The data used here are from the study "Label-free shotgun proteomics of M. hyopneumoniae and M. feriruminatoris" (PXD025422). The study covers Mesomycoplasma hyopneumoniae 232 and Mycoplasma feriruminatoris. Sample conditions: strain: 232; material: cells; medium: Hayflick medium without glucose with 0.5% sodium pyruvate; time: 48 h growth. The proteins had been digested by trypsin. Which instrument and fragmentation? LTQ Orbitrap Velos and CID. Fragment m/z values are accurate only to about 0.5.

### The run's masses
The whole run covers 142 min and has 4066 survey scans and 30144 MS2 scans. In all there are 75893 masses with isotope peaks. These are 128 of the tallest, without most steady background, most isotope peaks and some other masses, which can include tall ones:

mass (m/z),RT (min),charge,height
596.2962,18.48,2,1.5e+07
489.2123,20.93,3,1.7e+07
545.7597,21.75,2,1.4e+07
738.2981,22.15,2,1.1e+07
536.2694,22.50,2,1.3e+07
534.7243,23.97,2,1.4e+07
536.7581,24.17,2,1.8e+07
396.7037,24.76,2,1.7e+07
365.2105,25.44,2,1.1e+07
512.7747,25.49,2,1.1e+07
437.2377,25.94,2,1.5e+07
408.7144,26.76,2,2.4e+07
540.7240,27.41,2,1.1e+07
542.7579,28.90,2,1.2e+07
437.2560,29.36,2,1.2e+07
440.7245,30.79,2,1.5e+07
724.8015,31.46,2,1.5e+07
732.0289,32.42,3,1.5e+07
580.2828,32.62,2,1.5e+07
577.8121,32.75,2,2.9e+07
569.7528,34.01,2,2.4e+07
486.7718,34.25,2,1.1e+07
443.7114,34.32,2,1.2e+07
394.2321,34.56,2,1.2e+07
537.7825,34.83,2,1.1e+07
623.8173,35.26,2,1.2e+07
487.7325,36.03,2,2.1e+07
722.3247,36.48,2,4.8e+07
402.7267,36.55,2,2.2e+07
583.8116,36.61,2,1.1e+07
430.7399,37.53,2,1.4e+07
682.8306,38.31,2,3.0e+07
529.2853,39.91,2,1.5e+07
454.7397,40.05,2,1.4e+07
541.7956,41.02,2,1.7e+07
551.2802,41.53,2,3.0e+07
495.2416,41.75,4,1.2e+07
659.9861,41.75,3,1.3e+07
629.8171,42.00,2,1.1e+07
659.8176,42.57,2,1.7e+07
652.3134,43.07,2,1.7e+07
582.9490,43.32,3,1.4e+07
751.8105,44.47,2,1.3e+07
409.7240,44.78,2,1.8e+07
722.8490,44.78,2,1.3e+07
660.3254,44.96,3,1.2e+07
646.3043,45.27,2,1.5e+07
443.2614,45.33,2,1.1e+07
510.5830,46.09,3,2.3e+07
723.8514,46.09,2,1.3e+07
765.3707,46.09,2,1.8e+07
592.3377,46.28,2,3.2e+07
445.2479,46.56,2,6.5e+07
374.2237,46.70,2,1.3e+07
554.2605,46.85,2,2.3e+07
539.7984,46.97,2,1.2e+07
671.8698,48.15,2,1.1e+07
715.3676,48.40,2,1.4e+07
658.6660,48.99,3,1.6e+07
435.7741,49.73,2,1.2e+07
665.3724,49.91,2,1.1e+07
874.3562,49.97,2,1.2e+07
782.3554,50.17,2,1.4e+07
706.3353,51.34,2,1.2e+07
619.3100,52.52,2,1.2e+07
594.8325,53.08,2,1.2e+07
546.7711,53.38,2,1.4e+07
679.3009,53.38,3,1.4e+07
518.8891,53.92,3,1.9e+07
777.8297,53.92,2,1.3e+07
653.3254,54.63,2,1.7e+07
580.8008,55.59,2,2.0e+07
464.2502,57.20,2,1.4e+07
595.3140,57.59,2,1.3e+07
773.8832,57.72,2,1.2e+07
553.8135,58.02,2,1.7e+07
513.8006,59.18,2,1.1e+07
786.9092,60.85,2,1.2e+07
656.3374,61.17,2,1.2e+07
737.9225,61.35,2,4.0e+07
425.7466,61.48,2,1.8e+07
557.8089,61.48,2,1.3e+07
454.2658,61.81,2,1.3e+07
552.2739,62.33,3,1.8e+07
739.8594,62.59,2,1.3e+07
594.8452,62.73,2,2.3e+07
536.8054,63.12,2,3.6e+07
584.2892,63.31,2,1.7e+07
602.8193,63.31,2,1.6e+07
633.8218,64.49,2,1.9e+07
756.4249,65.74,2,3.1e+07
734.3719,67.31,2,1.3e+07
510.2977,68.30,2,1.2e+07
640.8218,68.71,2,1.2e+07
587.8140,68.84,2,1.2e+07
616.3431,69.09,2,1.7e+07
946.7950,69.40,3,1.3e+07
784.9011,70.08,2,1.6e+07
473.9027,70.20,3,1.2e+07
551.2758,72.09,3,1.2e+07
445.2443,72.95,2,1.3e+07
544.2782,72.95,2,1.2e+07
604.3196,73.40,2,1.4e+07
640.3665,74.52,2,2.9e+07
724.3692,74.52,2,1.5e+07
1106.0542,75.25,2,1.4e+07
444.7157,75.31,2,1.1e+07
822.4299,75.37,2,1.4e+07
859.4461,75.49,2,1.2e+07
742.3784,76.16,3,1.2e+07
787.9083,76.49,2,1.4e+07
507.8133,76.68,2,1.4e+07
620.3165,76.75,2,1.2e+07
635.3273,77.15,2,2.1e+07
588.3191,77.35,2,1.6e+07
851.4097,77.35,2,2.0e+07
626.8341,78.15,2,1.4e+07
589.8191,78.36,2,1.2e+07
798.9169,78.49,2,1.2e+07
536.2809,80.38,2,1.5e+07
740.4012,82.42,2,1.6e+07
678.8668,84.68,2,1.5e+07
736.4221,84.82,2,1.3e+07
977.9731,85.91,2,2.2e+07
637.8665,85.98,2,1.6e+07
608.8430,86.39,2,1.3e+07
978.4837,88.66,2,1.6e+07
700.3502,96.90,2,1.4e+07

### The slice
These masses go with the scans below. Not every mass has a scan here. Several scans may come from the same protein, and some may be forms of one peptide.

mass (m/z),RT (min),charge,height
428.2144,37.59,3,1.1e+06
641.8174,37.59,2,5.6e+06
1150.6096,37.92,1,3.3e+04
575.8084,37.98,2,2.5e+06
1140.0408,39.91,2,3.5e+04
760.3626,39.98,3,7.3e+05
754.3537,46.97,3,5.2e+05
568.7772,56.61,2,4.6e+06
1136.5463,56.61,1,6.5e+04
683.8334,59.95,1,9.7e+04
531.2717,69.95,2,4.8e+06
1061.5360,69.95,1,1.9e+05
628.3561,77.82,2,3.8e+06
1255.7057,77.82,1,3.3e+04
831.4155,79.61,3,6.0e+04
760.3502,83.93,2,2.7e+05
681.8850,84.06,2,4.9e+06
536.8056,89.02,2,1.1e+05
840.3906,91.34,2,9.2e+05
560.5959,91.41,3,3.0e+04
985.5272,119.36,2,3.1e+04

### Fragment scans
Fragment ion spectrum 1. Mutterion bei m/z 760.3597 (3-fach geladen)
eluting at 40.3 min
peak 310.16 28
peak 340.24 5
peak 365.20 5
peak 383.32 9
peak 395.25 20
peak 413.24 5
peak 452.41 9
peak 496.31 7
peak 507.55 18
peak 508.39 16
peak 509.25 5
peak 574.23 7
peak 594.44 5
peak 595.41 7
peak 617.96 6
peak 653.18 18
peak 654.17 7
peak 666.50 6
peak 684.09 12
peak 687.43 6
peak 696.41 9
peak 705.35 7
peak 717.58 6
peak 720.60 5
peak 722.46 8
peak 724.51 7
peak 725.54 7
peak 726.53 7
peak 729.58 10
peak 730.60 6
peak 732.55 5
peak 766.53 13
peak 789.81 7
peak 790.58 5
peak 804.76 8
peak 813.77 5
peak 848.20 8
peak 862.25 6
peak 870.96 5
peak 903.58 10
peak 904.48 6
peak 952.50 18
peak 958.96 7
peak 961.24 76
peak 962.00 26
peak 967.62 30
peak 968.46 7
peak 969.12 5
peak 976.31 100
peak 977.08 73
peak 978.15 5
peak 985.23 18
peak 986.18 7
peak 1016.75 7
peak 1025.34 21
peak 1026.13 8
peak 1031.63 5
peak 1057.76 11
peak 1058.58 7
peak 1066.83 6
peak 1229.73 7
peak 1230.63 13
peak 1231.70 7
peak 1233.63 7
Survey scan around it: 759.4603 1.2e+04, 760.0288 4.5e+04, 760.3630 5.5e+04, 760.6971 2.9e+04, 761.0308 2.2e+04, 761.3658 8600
Peptide call: QTKPEVQ[+0.9840]YASDQHINNDYK
Confidence: very low
Not ruled out: QTKPEVQYASDQ[+0.9840]HINNDYK (very low); Q[+0.9840]TKPEVQYASDQHINNDYK (very low); QTKPEVQYASDQHIN[+0.9840]NDYK (very low)
The fragments leave the site open.
Source protein: Uncharacterized protein (mhp537, Q600B9, Mesomycoplasma hyopneumoniae)
Peak assignments for the leading candidate:
y16++: 961.24
y2: 310.16
y17++: 1025.34
y11++ or y5: 653.18
y16-H2O++: 952.50
y6: 766.53
b11-H2O: 1230.63
y17+++: 684.09
y7: 903.58
y7++: 452.41
b11-H2O isotope: 1231.70
y10: 1233.63
y7 isotope: 904.48
b6-NH3: 666.50
b15++: 870.96
b3-H2O: 340.24
y8: 1031.63

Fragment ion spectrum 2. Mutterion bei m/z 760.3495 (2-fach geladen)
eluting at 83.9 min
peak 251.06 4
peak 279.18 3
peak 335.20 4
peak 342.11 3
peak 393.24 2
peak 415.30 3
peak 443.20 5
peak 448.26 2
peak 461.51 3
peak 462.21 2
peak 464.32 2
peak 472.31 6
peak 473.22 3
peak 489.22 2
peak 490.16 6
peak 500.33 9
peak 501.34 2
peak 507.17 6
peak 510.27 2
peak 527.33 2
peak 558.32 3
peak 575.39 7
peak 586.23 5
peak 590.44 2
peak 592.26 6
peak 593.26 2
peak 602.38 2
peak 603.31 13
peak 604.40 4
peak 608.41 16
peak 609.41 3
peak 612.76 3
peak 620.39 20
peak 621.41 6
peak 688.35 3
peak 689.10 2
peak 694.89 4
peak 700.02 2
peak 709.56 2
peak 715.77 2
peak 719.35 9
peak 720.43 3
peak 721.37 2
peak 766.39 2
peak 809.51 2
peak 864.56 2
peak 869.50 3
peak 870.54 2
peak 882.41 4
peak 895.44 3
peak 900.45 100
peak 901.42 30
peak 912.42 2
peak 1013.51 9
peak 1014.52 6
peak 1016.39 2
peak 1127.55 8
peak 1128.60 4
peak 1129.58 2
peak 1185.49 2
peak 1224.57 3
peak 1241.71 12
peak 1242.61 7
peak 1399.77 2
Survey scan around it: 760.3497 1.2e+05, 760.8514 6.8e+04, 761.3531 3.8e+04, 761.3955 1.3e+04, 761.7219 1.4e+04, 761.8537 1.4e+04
Peptide call: MFNNIYEC[+57.0215]LTSK
Confidence: high
Source protein: Uncharacterized protein (mhp537, Q600B9, Mesomycoplasma hyopneumoniae)
Peak assignments:
y7: 900.45
y7 isotope: 901.42
b5: 620.39
y5: 608.41
b5-NH3: 603.31
y10: 1241.71
y6-H2O: 719.35
y8: 1013.51
y9: 1127.55
y10 isotope: 1242.61
a5: 592.26
y8 isotope: 1014.52
b4-NH3: 490.16
b4: 507.17
y7-H2O: 882.41
b5-NH3 isotope: 604.40
y9 isotope: 1128.60
y3: 335.20
y11++: 694.89
a2: 251.06
b2: 279.18
y5 isotope: 609.41
y10-NH3: 1224.57
b7-NH3: 895.44
y4: 448.26
b6-NH3: 766.39
b3: 393.24
b4-H2O: 489.22
b9: 1185.49
b5-H2O: 602.38
b7: 912.42

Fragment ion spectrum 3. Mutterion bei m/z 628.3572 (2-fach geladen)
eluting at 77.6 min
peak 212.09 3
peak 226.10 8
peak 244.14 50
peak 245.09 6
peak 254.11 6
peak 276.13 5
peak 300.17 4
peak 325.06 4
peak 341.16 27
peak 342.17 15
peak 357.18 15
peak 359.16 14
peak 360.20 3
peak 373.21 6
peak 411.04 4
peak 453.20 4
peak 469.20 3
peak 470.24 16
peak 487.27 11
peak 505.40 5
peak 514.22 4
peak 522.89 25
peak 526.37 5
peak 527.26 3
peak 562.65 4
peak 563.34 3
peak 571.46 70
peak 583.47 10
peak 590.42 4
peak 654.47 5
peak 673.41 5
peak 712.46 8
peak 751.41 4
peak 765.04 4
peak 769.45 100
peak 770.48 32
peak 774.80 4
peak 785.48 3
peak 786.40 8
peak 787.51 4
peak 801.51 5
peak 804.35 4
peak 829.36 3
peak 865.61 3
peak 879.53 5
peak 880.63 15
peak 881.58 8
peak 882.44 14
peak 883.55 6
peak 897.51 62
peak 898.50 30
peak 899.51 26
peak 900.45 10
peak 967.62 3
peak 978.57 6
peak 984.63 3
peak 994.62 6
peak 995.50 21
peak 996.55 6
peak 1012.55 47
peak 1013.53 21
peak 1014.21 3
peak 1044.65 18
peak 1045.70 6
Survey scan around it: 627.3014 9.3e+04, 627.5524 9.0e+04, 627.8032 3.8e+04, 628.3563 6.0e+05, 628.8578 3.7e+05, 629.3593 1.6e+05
Peptide call: NPFQGEILIPK
Confidence: high
Source protein: Uncharacterized protein (mhp537, Q600B9, Mesomycoplasma hyopneumoniae)
Peak assignments:
y7: 769.45
y10++: 571.46
y8: 897.51
y2: 244.14
b9: 1012.55
y7 isotope: 770.48
y8 isotope: 898.50
b3-H2O: 341.16
b8: 899.51
y9++: 522.89
b9-NH3: 995.50
b9 isotope: 1013.53
y9: 1044.65
b4-NH3 or y4: 470.24
y3: 357.18
b3: 359.16
b8-NH3: 882.44
b4: 487.27
y5: 583.47
b8 isotope: 900.45
b7: 786.40
y6: 712.46
y2-H2O: 226.10
b9-H2O: 994.62
b9-NH3 isotope: 996.55
b8-NH3 isotope: 883.55
y9 isotope: 1045.70
b6: 673.41
y8-H2O: 879.53
b7 isotope: 787.51
y7-H2O: 751.41
b4-H2O: 469.20
b3 isotope: 360.20
b2: 212.09

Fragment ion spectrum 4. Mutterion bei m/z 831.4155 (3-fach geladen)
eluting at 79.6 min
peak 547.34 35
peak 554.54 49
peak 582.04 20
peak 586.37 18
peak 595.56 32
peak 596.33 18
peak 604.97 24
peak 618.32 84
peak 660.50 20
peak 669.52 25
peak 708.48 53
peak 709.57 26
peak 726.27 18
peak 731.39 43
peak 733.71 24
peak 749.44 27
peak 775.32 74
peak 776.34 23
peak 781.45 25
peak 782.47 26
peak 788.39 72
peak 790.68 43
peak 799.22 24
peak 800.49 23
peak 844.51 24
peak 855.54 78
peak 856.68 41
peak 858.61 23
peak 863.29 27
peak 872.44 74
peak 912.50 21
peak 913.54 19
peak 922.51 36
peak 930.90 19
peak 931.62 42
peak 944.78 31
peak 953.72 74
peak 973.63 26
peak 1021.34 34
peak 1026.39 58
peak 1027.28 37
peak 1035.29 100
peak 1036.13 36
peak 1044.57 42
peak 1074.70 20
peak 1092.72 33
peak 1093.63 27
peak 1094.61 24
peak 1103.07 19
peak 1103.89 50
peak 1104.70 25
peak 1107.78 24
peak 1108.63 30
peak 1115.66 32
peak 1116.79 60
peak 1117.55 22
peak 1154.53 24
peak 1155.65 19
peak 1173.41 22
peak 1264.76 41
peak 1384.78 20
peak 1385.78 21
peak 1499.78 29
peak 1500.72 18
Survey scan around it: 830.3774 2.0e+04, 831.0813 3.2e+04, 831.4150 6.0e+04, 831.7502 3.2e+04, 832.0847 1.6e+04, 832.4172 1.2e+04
Peptide call: ERPVIIFHDTEENYYYYIK
Confidence: fairly high
Source protein: Uncharacterized protein (mhp537, Q600B9, Mesomycoplasma hyopneumoniae)
Peak assignments:
b7: 855.54
b14++: 872.44
y7: 1026.39
b6: 708.48
y17++: 1103.89
b9++: 554.54
y5-H2O: 731.39
b7 isotope: 856.68
y7 isotope: 1027.28
y5: 749.44
b6 isotope: 709.57
b11++: 669.52
b12++: 733.71
b9: 1107.78
b10++: 604.97
y6: 912.50
y10: 1385.78
b11-H2O++: 660.50
y4: 586.37

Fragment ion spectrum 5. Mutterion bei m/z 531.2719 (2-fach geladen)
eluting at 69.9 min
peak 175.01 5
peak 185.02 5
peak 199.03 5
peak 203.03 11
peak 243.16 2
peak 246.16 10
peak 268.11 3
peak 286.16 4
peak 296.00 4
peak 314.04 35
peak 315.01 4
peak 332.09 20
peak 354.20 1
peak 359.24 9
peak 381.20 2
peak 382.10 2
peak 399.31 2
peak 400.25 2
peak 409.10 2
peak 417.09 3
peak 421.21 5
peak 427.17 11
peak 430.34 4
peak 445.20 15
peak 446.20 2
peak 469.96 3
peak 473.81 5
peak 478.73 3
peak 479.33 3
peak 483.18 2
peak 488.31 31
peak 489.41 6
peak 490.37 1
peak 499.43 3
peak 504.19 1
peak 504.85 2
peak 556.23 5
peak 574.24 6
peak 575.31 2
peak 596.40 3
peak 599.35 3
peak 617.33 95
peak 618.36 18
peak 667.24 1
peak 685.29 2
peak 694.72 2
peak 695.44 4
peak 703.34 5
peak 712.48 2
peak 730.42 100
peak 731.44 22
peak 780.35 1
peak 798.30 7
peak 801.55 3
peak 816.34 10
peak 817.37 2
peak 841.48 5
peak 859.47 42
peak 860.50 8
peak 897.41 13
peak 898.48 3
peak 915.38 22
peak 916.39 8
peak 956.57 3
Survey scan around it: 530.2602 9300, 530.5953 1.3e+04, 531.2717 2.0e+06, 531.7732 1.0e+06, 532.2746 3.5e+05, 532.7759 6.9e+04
Peptide call: DSELEELVK
Confidence: high
Source protein: Uncharacterized protein (mhp537, Q600B9, Mesomycoplasma hyopneumoniae)
Peak assignments:
y6: 730.42
y5: 617.33
y7: 859.47
b3-H2O: 314.04
y4: 488.31
y6 isotope: 731.44
b8: 915.38
b3: 332.09
y5 isotope: 618.36
b4: 445.20
b8-H2O: 897.41
b2: 203.03
b4-H2O: 427.17
y2: 246.16
b7: 816.34
y3: 359.24
y7 isotope: 860.50
b8 isotope: 916.39
b7-H2O: 798.30
b5: 574.24
y4 isotope: 489.41
a2: 175.01
y7-H2O: 841.48
y8++: 473.81
b6: 703.34
b5-H2O: 556.23
b2-H2O: 185.02
y7++: 430.34
b8-H2O isotope: 898.48
y5-H2O: 599.35
y6-H2O: 712.48
b6-H2O: 685.29
b4 isotope: 446.20
b7 isotope: 817.37
b5 isotope: 575.31

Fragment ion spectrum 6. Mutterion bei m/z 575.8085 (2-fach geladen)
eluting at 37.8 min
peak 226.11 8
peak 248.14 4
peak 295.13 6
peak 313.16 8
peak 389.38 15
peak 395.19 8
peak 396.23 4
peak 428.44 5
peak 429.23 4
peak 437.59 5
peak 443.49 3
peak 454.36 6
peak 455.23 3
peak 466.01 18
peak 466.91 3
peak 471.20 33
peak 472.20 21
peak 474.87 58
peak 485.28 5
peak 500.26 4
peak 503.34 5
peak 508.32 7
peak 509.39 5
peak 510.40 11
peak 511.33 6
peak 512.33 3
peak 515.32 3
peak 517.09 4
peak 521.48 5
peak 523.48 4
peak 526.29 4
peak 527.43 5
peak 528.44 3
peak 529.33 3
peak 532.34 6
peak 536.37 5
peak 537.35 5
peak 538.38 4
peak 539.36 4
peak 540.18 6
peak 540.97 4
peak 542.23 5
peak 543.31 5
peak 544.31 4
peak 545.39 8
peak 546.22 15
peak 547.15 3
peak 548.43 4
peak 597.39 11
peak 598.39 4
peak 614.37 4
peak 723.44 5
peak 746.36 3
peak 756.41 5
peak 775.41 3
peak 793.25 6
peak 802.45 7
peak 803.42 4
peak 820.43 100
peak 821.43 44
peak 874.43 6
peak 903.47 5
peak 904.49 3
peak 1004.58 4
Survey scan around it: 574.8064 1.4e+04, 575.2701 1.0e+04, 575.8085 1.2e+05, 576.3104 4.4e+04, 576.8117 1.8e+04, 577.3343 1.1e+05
Peptide call: SDKPNTLFTK
Confidence: high
Source protein: Uncharacterized protein (mhp537, Q600B9, Mesomycoplasma hyopneumoniae)
Peak assignments:
y7: 820.43
y8++: 474.87
y7 isotope: 821.43
y8-H2O++: 466.01
y3: 395.19
b3-H2O: 313.16
y4: 508.32
y7-H2O: 802.45
y6: 723.44
b5: 542.23
b8: 903.47
b7: 756.41
y2: 248.14
b9: 1004.58
b8 isotope: 904.49

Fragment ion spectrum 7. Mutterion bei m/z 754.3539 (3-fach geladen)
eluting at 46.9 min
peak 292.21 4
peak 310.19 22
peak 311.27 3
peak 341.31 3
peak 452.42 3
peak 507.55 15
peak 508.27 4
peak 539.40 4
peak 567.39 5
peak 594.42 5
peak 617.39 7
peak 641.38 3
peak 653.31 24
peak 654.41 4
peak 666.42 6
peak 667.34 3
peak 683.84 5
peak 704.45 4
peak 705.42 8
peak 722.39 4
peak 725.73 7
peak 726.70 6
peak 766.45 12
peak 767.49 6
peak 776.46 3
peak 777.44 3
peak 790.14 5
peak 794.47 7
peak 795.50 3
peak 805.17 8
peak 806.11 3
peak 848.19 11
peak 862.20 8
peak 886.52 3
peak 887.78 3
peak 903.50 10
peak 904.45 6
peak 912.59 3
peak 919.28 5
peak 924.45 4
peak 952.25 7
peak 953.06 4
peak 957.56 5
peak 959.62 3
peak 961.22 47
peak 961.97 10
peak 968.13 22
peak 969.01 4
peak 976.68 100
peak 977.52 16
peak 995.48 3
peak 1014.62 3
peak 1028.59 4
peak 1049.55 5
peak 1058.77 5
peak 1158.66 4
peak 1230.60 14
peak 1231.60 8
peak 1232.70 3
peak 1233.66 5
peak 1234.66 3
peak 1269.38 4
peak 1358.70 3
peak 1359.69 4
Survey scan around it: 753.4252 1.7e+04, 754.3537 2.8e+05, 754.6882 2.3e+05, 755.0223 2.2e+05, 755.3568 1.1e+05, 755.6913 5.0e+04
Peptide call: [-17.0265]-QTKPEVQYASDQHINNDYK
Confidence: high
Source protein: Uncharacterized protein (mhp537, Q600B9, Mesomycoplasma hyopneumoniae)
Peak assignments:
b17++: 976.68
y16++: 961.22
y5: 653.31
y2: 310.19
b11: 1230.60
y6: 766.45
y14++: 848.19
y7: 903.50
b11 isotope: 1231.60
b14++: 805.17
b15++: 862.20
b7: 794.47
y10++: 617.39
y7 isotope: 904.45
b6: 666.42
y6 isotope: 767.49
b8: 957.56
y10: 1233.66
b5: 567.39
b9: 1028.59
y4: 539.40
y5 isotope: 654.41
y2-H2O: 292.21
y15++: 912.59
b12: 1358.70
b7 isotope: 795.50
y10 isotope: 1234.66
b7-H2O: 776.46
b3: 341.31

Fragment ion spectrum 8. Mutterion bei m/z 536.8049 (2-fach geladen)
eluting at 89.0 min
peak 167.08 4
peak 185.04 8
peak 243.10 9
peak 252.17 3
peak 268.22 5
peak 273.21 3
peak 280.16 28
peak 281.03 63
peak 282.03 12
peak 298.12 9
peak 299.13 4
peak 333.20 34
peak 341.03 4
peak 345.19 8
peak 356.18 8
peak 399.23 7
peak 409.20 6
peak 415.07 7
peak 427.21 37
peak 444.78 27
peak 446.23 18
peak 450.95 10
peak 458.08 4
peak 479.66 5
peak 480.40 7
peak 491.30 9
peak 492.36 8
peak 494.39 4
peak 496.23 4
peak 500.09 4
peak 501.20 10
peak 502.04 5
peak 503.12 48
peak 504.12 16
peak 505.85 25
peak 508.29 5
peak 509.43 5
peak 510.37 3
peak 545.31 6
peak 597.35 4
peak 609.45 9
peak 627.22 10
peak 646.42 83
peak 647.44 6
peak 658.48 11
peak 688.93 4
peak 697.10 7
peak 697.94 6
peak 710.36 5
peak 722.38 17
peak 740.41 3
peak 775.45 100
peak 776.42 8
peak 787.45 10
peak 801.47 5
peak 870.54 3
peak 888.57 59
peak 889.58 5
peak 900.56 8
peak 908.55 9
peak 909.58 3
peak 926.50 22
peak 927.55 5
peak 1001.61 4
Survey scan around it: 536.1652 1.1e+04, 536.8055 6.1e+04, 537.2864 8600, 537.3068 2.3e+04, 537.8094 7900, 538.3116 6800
Peptide call: no confident match

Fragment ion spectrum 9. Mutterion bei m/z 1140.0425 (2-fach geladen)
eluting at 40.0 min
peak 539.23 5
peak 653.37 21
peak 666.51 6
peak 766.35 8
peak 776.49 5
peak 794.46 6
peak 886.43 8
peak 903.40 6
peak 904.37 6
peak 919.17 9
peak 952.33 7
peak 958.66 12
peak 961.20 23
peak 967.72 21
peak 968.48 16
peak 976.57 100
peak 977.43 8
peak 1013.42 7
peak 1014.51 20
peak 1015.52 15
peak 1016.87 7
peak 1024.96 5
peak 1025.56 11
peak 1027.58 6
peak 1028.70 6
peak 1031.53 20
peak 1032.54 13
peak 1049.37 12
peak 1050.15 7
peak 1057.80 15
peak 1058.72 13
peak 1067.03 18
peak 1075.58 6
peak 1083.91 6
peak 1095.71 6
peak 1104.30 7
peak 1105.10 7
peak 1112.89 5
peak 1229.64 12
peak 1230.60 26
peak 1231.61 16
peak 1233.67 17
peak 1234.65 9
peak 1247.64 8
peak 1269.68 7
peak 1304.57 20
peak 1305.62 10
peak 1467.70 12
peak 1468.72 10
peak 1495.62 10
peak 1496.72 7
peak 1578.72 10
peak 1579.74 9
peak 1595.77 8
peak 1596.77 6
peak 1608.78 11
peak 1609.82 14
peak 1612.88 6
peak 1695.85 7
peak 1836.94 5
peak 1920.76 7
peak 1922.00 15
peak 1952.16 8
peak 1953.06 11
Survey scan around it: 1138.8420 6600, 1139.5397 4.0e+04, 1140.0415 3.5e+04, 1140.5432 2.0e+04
Peptide call: QTKPEVQYASDQHINNDYK selected as M+1
Confidence: high
Source protein: Uncharacterized protein (mhp537, Q600B9, Mesomycoplasma hyopneumoniae)
Peak assignments:
b11-NH3: 1230.60
y16++: 961.20
y5: 653.37
y11: 1304.57
y8-NH3: 1014.51
y8: 1031.53
y10: 1233.67
b11-NH3 isotope: 1231.61
y8-NH3 isotope: 1015.52
y8 isotope: 1032.54
y12: 1467.70
b11-H2O: 1229.64
b14-NH3: 1608.78
y11 isotope: 1305.62
y12 isotope: 1468.72
y13-NH3: 1578.72
y10 isotope: 1234.65
y13-NH3 isotope: 1579.74
y13: 1595.77
y6: 766.35
b11: 1247.64
y7-NH3: 886.43
b7-NH3: 794.46
y13 isotope: 1596.77
b9-H2O: 1027.58
y7: 903.40
b6-NH3: 666.51
y18++: 1075.58
y4: 539.23
b16-NH3: 1836.94
y17++: 1024.96

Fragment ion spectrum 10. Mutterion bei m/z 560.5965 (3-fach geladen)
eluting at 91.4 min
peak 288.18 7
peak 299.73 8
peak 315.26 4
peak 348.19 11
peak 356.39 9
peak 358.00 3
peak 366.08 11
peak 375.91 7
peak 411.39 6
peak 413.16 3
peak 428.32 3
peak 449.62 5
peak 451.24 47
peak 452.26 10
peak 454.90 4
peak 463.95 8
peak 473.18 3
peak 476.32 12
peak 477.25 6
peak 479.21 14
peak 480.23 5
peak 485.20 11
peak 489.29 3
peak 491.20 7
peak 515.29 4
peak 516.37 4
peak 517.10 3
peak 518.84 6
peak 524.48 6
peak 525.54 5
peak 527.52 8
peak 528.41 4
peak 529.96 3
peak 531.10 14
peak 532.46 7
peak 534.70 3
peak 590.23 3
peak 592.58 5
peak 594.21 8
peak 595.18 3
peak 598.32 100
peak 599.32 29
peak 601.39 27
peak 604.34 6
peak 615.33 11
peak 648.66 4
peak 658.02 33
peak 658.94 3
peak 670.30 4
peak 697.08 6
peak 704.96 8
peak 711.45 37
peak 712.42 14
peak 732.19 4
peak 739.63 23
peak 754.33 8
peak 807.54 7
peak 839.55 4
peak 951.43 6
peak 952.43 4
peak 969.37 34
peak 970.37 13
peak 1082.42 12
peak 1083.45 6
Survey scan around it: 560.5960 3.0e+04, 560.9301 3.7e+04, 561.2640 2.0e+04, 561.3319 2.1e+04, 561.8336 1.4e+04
Peptide call: DSYLDC[+57.0215]SQIFYIR
Confidence: high
Source protein: Uncharacterized protein (mhp537, Q600B9, Mesomycoplasma hyopneumoniae)
Peak assignments:
y4: 598.32
y3: 451.24
y5: 711.45
b8: 969.37
y10++: 658.02
y4 isotope: 599.32
y9++: 601.39
y11++: 739.63
y5 isotope: 712.42
b4: 479.21
b8 isotope: 970.37
b8-H2O++: 476.32
b9: 1082.42
b3-H2O: 348.19
b8++: 485.20
b3: 366.08
b10++: 615.33
y3 isotope: 452.26
y5++: 356.39
b5: 594.21
b6: 754.33
y4++: 299.73
y7++: 463.95
y2: 288.18
b9 isotope: 1083.45
b4 isotope: 480.23
y6: 839.55
b5 isotope: 595.18

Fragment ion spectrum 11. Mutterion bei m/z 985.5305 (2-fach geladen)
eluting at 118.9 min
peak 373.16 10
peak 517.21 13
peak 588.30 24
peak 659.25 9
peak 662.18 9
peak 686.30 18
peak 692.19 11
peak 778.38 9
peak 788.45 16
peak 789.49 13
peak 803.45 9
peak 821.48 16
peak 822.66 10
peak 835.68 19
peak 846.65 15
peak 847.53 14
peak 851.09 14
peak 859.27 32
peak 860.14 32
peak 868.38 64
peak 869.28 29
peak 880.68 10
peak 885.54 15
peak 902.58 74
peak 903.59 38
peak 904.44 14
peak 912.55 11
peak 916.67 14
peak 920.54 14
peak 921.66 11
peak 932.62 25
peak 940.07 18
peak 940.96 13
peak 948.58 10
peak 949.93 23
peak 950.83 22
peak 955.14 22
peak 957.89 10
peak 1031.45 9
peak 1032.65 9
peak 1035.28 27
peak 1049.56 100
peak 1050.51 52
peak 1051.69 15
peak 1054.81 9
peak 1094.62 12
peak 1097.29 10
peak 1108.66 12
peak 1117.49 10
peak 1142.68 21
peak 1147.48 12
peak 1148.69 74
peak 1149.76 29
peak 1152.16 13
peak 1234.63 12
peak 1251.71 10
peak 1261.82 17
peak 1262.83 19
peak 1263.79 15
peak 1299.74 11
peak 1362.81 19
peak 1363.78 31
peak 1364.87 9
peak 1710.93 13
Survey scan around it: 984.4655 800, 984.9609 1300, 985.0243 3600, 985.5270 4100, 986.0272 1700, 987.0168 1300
Peptide call: FSPFQTLVFNSLAQEIK selected as M+1
Confidence: medium
Not ruled out: FSPFKTLVFN[+0.9840]SLAQEIK (very low)
The fragments do not clearly separate these candidates.
Source protein: Uncharacterized protein (mhp313, Q600Z0, Mesomycoplasma hyopneumoniae), if the peptide is right
Peak assignments for the leading candidate:
y9: 1049.56
y8: 902.58
y10: 1148.69
y15++: 868.38
y9 isotope: 1050.51
y8 isotope: 903.59
b12-H2O: 1363.78
y10 isotope: 1149.76
y5: 588.30
y12: 1362.81
y11: 1261.82
y7: 788.45
b7: 821.48
y8-NH3: 885.54
b8: 920.54
y4: 517.21
b11-NH3: 1251.71
b7 isotope: 822.66
b12-H2O isotope: 1364.87
b7-H2O: 803.45

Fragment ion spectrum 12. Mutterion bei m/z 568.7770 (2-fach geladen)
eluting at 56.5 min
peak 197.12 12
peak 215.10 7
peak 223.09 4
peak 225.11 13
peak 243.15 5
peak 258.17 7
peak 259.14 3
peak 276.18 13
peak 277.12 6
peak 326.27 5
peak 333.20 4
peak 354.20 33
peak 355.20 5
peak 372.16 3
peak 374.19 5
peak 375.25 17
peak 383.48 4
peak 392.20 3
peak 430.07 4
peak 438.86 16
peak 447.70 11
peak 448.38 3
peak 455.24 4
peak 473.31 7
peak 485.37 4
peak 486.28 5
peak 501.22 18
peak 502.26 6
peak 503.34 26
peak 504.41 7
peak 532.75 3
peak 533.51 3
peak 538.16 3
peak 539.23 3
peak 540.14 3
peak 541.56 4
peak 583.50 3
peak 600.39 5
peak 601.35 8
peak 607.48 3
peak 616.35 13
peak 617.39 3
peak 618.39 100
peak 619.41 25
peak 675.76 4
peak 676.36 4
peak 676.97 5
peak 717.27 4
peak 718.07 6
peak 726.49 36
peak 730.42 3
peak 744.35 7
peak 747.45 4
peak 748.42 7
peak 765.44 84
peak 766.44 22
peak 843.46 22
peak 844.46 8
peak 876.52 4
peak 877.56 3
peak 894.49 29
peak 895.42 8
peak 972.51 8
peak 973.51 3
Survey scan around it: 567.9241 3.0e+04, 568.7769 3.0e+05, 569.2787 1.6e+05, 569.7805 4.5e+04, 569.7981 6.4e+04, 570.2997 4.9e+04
Peptide call: ELEFDQVEK
Confidence: high
Source protein: Uncharacterized protein (mhp537, Q600B9, Mesomycoplasma hyopneumoniae)
Peak assignments:
y5: 618.39
y6: 765.44
b3-H2O: 354.20
y7: 894.49
y4: 503.34
y5 isotope: 619.41
b7-H2O: 843.46
y6 isotope: 766.44
b4-H2O: 501.22
y3: 375.25
y7-H2O++: 438.86
b2-H2O: 225.11
y2: 276.18
b5-H2O: 616.35
y7++: 447.70
b8-H2O: 972.51
y5-NH3: 601.35
y7 isotope: 895.42
b6-H2O: 744.35
a2: 215.10
y6-NH3: 748.42
y2-H2O: 258.17
b4-H2O isotope: 502.26
y5-H2O: 600.39
b2: 243.15
y4-NH3: 486.28
y6-H2O: 747.45
y4-H2O: 485.37
y7-H2O: 876.52
b5-H2O isotope: 617.39
b3: 372.16

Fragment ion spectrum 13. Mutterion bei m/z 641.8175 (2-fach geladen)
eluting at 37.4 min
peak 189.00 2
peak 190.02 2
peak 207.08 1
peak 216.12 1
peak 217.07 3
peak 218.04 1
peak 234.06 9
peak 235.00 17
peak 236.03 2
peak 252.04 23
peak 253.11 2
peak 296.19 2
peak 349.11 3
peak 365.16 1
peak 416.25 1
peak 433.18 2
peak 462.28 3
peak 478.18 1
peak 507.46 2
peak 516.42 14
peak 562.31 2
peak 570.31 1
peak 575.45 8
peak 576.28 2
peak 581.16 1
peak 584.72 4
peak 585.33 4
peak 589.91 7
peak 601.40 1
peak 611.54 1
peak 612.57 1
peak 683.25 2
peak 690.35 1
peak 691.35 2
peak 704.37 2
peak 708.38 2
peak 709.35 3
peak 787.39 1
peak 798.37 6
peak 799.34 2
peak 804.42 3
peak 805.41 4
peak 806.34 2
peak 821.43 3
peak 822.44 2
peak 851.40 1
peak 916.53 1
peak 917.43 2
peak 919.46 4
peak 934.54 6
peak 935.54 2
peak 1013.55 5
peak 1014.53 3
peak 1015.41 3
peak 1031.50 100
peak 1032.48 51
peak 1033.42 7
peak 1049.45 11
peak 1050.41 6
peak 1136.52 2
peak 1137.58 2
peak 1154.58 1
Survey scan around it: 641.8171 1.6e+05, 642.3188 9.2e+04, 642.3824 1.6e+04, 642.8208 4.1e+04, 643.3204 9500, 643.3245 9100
Peptide call: NHPETEILDSK
Confidence: high
Source protein: Uncharacterized protein (mhp537, Q600B9, Mesomycoplasma hyopneumoniae)
Peak assignments:
y9: 1031.50
y9 isotope: 1032.48
b2: 252.04
b2-NH3: 235.00
y9++: 516.42
b9: 1049.45
b2-H2O or y2: 234.06
y5: 575.45
b9 isotope: 1050.41
y9-H2O: 1013.55
y7: 805.41
y10++: 584.72
y4: 462.28
b7-NH3: 804.42
y2-NH3: 217.07
b7: 821.43
y5 isotope: 576.28
b6: 708.38
y7 isotope: 806.34
b10: 1136.52
b7 isotope: 822.44

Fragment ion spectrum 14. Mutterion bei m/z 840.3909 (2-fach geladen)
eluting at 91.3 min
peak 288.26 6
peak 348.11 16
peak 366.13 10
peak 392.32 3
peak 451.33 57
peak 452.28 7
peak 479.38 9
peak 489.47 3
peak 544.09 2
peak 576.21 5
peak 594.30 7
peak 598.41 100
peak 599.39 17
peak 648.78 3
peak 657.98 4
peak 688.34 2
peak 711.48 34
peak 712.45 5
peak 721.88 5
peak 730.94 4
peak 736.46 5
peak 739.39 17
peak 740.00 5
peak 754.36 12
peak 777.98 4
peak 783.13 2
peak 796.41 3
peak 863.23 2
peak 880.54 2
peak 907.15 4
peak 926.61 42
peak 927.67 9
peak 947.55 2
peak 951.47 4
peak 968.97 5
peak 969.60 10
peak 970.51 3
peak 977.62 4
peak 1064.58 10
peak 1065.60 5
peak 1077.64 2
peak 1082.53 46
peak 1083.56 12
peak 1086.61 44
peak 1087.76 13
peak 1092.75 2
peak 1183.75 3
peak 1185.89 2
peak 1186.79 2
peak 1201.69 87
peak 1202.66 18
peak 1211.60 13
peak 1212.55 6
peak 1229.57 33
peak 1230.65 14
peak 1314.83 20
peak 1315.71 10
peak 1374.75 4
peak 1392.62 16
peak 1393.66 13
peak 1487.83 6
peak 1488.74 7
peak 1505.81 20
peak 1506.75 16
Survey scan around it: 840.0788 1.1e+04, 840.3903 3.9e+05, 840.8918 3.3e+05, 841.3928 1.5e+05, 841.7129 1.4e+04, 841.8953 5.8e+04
Same neutral mass as scan 10, in a different charge state and at about the same time. Recurring here: scan 10's b8, b9, y2, y3, y4, y5, y10++ and y11++.
Peptide call: DSYLDC[+57.0215]SQIFYIR
Confidence: high
Source protein: Uncharacterized protein (mhp537, Q600B9, Mesomycoplasma hyopneumoniae)
Peak assignments:
y4: 598.41
y9: 1201.69
y3: 451.33
b9: 1082.53
y8: 1086.61
y7: 926.61
y5: 711.48
b10: 1229.57
b12: 1505.81
y10: 1314.83
y9 isotope: 1202.66
y11++: 739.39
y4 isotope: 599.39
b3-H2O: 348.11
b11: 1392.62
b12 isotope: 1506.75
b10 isotope: 1230.65
b11 isotope: 1393.66
y8 isotope: 1087.76
b10-H2O: 1211.60
b6: 754.36
b9 isotope: 1083.56
b3: 366.13
y10 isotope: 1315.71
b8: 969.60
b9-H2O: 1064.58
y7 isotope: 927.67
b4: 479.38
b5: 594.30
y3 isotope: 452.28
b12-NH3: 1488.74
y2: 288.26
b12-H2O: 1487.83
y5 isotope: 712.45
b5-H2O: 576.21
b6-H2O: 736.46
b8-H2O: 951.47
b11-H2O: 1374.75
y10++: 657.98
y9-H2O: 1183.75
b8 isotope: 970.51
y12++: 783.13
y8++: 544.09

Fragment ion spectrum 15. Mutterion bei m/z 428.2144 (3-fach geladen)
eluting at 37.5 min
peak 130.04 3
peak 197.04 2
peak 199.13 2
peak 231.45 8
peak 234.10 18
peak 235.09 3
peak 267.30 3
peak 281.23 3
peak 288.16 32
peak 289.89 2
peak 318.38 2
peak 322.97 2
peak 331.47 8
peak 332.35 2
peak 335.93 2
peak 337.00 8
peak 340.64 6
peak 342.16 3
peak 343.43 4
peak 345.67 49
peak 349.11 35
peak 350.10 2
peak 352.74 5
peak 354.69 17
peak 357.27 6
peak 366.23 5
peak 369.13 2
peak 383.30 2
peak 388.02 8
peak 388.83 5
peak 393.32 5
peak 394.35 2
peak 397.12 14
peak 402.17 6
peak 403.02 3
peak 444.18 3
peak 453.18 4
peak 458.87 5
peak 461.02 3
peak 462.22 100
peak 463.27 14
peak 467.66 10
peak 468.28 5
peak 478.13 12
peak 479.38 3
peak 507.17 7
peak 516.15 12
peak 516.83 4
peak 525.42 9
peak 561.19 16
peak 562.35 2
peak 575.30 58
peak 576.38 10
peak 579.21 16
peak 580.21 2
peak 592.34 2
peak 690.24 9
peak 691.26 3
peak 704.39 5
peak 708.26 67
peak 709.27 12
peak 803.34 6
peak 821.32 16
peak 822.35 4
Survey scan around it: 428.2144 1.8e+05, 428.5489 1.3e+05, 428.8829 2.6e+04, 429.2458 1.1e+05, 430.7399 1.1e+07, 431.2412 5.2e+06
The same neutral mass as scan 13, at another charge and at about the same time. Shared peaks include scan 13's b6, b7, y4 and y5.
Peptide call: NHPETEILDSK
Confidence: high
Source protein: Uncharacterized protein (mhp537, Q600B9, Mesomycoplasma hyopneumoniae)
Peak assignments:
y4: 462.22
b6: 708.26
y5: 575.30
b6-H2O++: 345.67
y3 or b3: 349.11
y5++: 288.16
y2: 234.10
b6++: 354.69
b7: 821.32
b5: 579.21
b5-H2O: 561.19
y4 isotope: 463.27
b6 isotope: 709.27
y9++ or b9-H2O++: 516.15
b4: 478.13
y8++ or b8++: 467.66
y5 isotope: 576.38
b9++: 525.42
b6-H2O: 690.24
b7-H2O: 803.34
y6++: 352.74
y6: 704.39
b7 isotope: 822.35
y1-NH3: 130.04
y4-H2O: 444.18
b5-H2O isotope: 562.35
b5 isotope: 580.21

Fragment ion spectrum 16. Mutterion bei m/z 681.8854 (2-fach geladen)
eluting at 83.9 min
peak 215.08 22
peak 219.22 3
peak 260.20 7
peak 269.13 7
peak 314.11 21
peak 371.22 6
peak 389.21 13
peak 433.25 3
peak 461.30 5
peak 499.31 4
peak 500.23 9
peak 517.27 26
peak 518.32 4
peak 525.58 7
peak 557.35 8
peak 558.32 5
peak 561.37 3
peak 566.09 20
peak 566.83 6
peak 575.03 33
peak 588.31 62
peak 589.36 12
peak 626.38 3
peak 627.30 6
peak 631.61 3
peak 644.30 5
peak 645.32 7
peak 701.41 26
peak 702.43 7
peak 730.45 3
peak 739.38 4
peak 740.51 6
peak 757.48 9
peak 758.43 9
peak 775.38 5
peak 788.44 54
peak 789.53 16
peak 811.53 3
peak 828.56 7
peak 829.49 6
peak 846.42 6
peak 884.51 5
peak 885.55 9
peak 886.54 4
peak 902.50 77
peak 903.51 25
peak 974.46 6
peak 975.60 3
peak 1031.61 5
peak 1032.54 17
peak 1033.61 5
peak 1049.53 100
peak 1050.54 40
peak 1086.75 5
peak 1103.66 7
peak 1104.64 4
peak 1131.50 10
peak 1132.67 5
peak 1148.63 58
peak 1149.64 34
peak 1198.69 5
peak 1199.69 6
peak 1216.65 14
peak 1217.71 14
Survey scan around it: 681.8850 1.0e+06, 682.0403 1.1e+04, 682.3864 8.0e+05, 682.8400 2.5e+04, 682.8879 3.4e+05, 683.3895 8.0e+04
Peptide call: TLVFNSLAQEIK
Confidence: high
Source protein: Uncharacterized protein (mhp537, Q600B9, Mesomycoplasma hyopneumoniae)
Peak assignments:
y9: 1049.53
y8: 902.50
y5: 588.31
y10: 1148.63
y7: 788.44
y9 isotope: 1050.54
y10 isotope: 1149.64
y10++: 575.03
y6: 701.41
y4: 517.27
y8 isotope: 903.51
b2: 215.08
b3: 314.11
y9-NH3: 1032.54
y7 isotope: 789.53
b11: 1216.65
y3: 389.21
y5 isotope: 589.36
y10-NH3: 1131.50
b7-H2O: 757.48
y4-NH3: 500.23
b5-H2O: 557.35
b10: 1103.66
y2: 260.20
b6-NH3: 645.32
y6 isotope: 702.43
b8-H2O: 828.56
y3-H2O: 371.22
b8: 846.42
b9: 974.46
b11-NH3: 1199.69
y9-NH3 isotope: 1033.61
b4: 461.30
y9-H2O: 1031.61
b7: 775.38
b6-H2O: 644.30
y8-H2O: 884.51
b11-H2O: 1198.69
y10-NH3 isotope: 1132.67
y4-H2O: 499.31
b10 isotope: 1104.64
y4 isotope: 518.32
b9 isotope: 975.60
a4: 433.25

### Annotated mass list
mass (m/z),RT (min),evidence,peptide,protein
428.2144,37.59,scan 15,NHPETEILDSK,mhp537
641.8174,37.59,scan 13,NHPETEILDSK,mhp537
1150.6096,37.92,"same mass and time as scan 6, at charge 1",SDKPNTLFTK,mhp537
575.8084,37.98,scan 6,SDKPNTLFTK,mhp537
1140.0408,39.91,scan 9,QTKPEVQYASDQHINNDYK selected as M+1,mhp537
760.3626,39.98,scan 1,QTKPEVQ[+0.9840]YASDQHINNDYK (site uncertain),mhp537
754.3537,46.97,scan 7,[-17.0265]-QTKPEVQYASDQHINNDYK,mhp537
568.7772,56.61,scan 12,ELEFDQVEK,mhp537
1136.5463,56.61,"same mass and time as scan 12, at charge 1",ELEFDQVEK,mhp537
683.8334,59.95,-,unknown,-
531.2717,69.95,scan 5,DSELEELVK,mhp537
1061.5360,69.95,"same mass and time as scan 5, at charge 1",DSELEELVK,mhp537
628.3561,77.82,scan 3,NPFQGEILIPK,mhp537
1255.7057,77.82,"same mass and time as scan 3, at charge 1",NPFQGEILIPK,mhp537
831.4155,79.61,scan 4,ERPVIIFHDTEENYYYYIK,mhp537
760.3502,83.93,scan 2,MFNNIYEC[+57.0215]LTSK,mhp537
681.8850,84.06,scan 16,TLVFNSLAQEIK,mhp537
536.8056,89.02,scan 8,unknown,-
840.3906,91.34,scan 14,DSYLDC[+57.0215]SQIFYIR,mhp537
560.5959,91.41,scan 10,DSYLDC[+57.0215]SQIFYIR,mhp537
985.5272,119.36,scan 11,FSPFQTLVFNSLAQEIK selected as M+1 (uncertain),"mhp313, if the peptide is right"

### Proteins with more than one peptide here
- Scans 1, 2, 3, 4, 5, 6, 7, 9, 10, 12, 13, 14, 15 and 16: 10 peptides of Uncharacterized protein (mhp537, Q600B9, Mesomycoplasma hyopneumoniae). These scans cover residues 17-47, 60-134 and 151-169 of its 382 residues.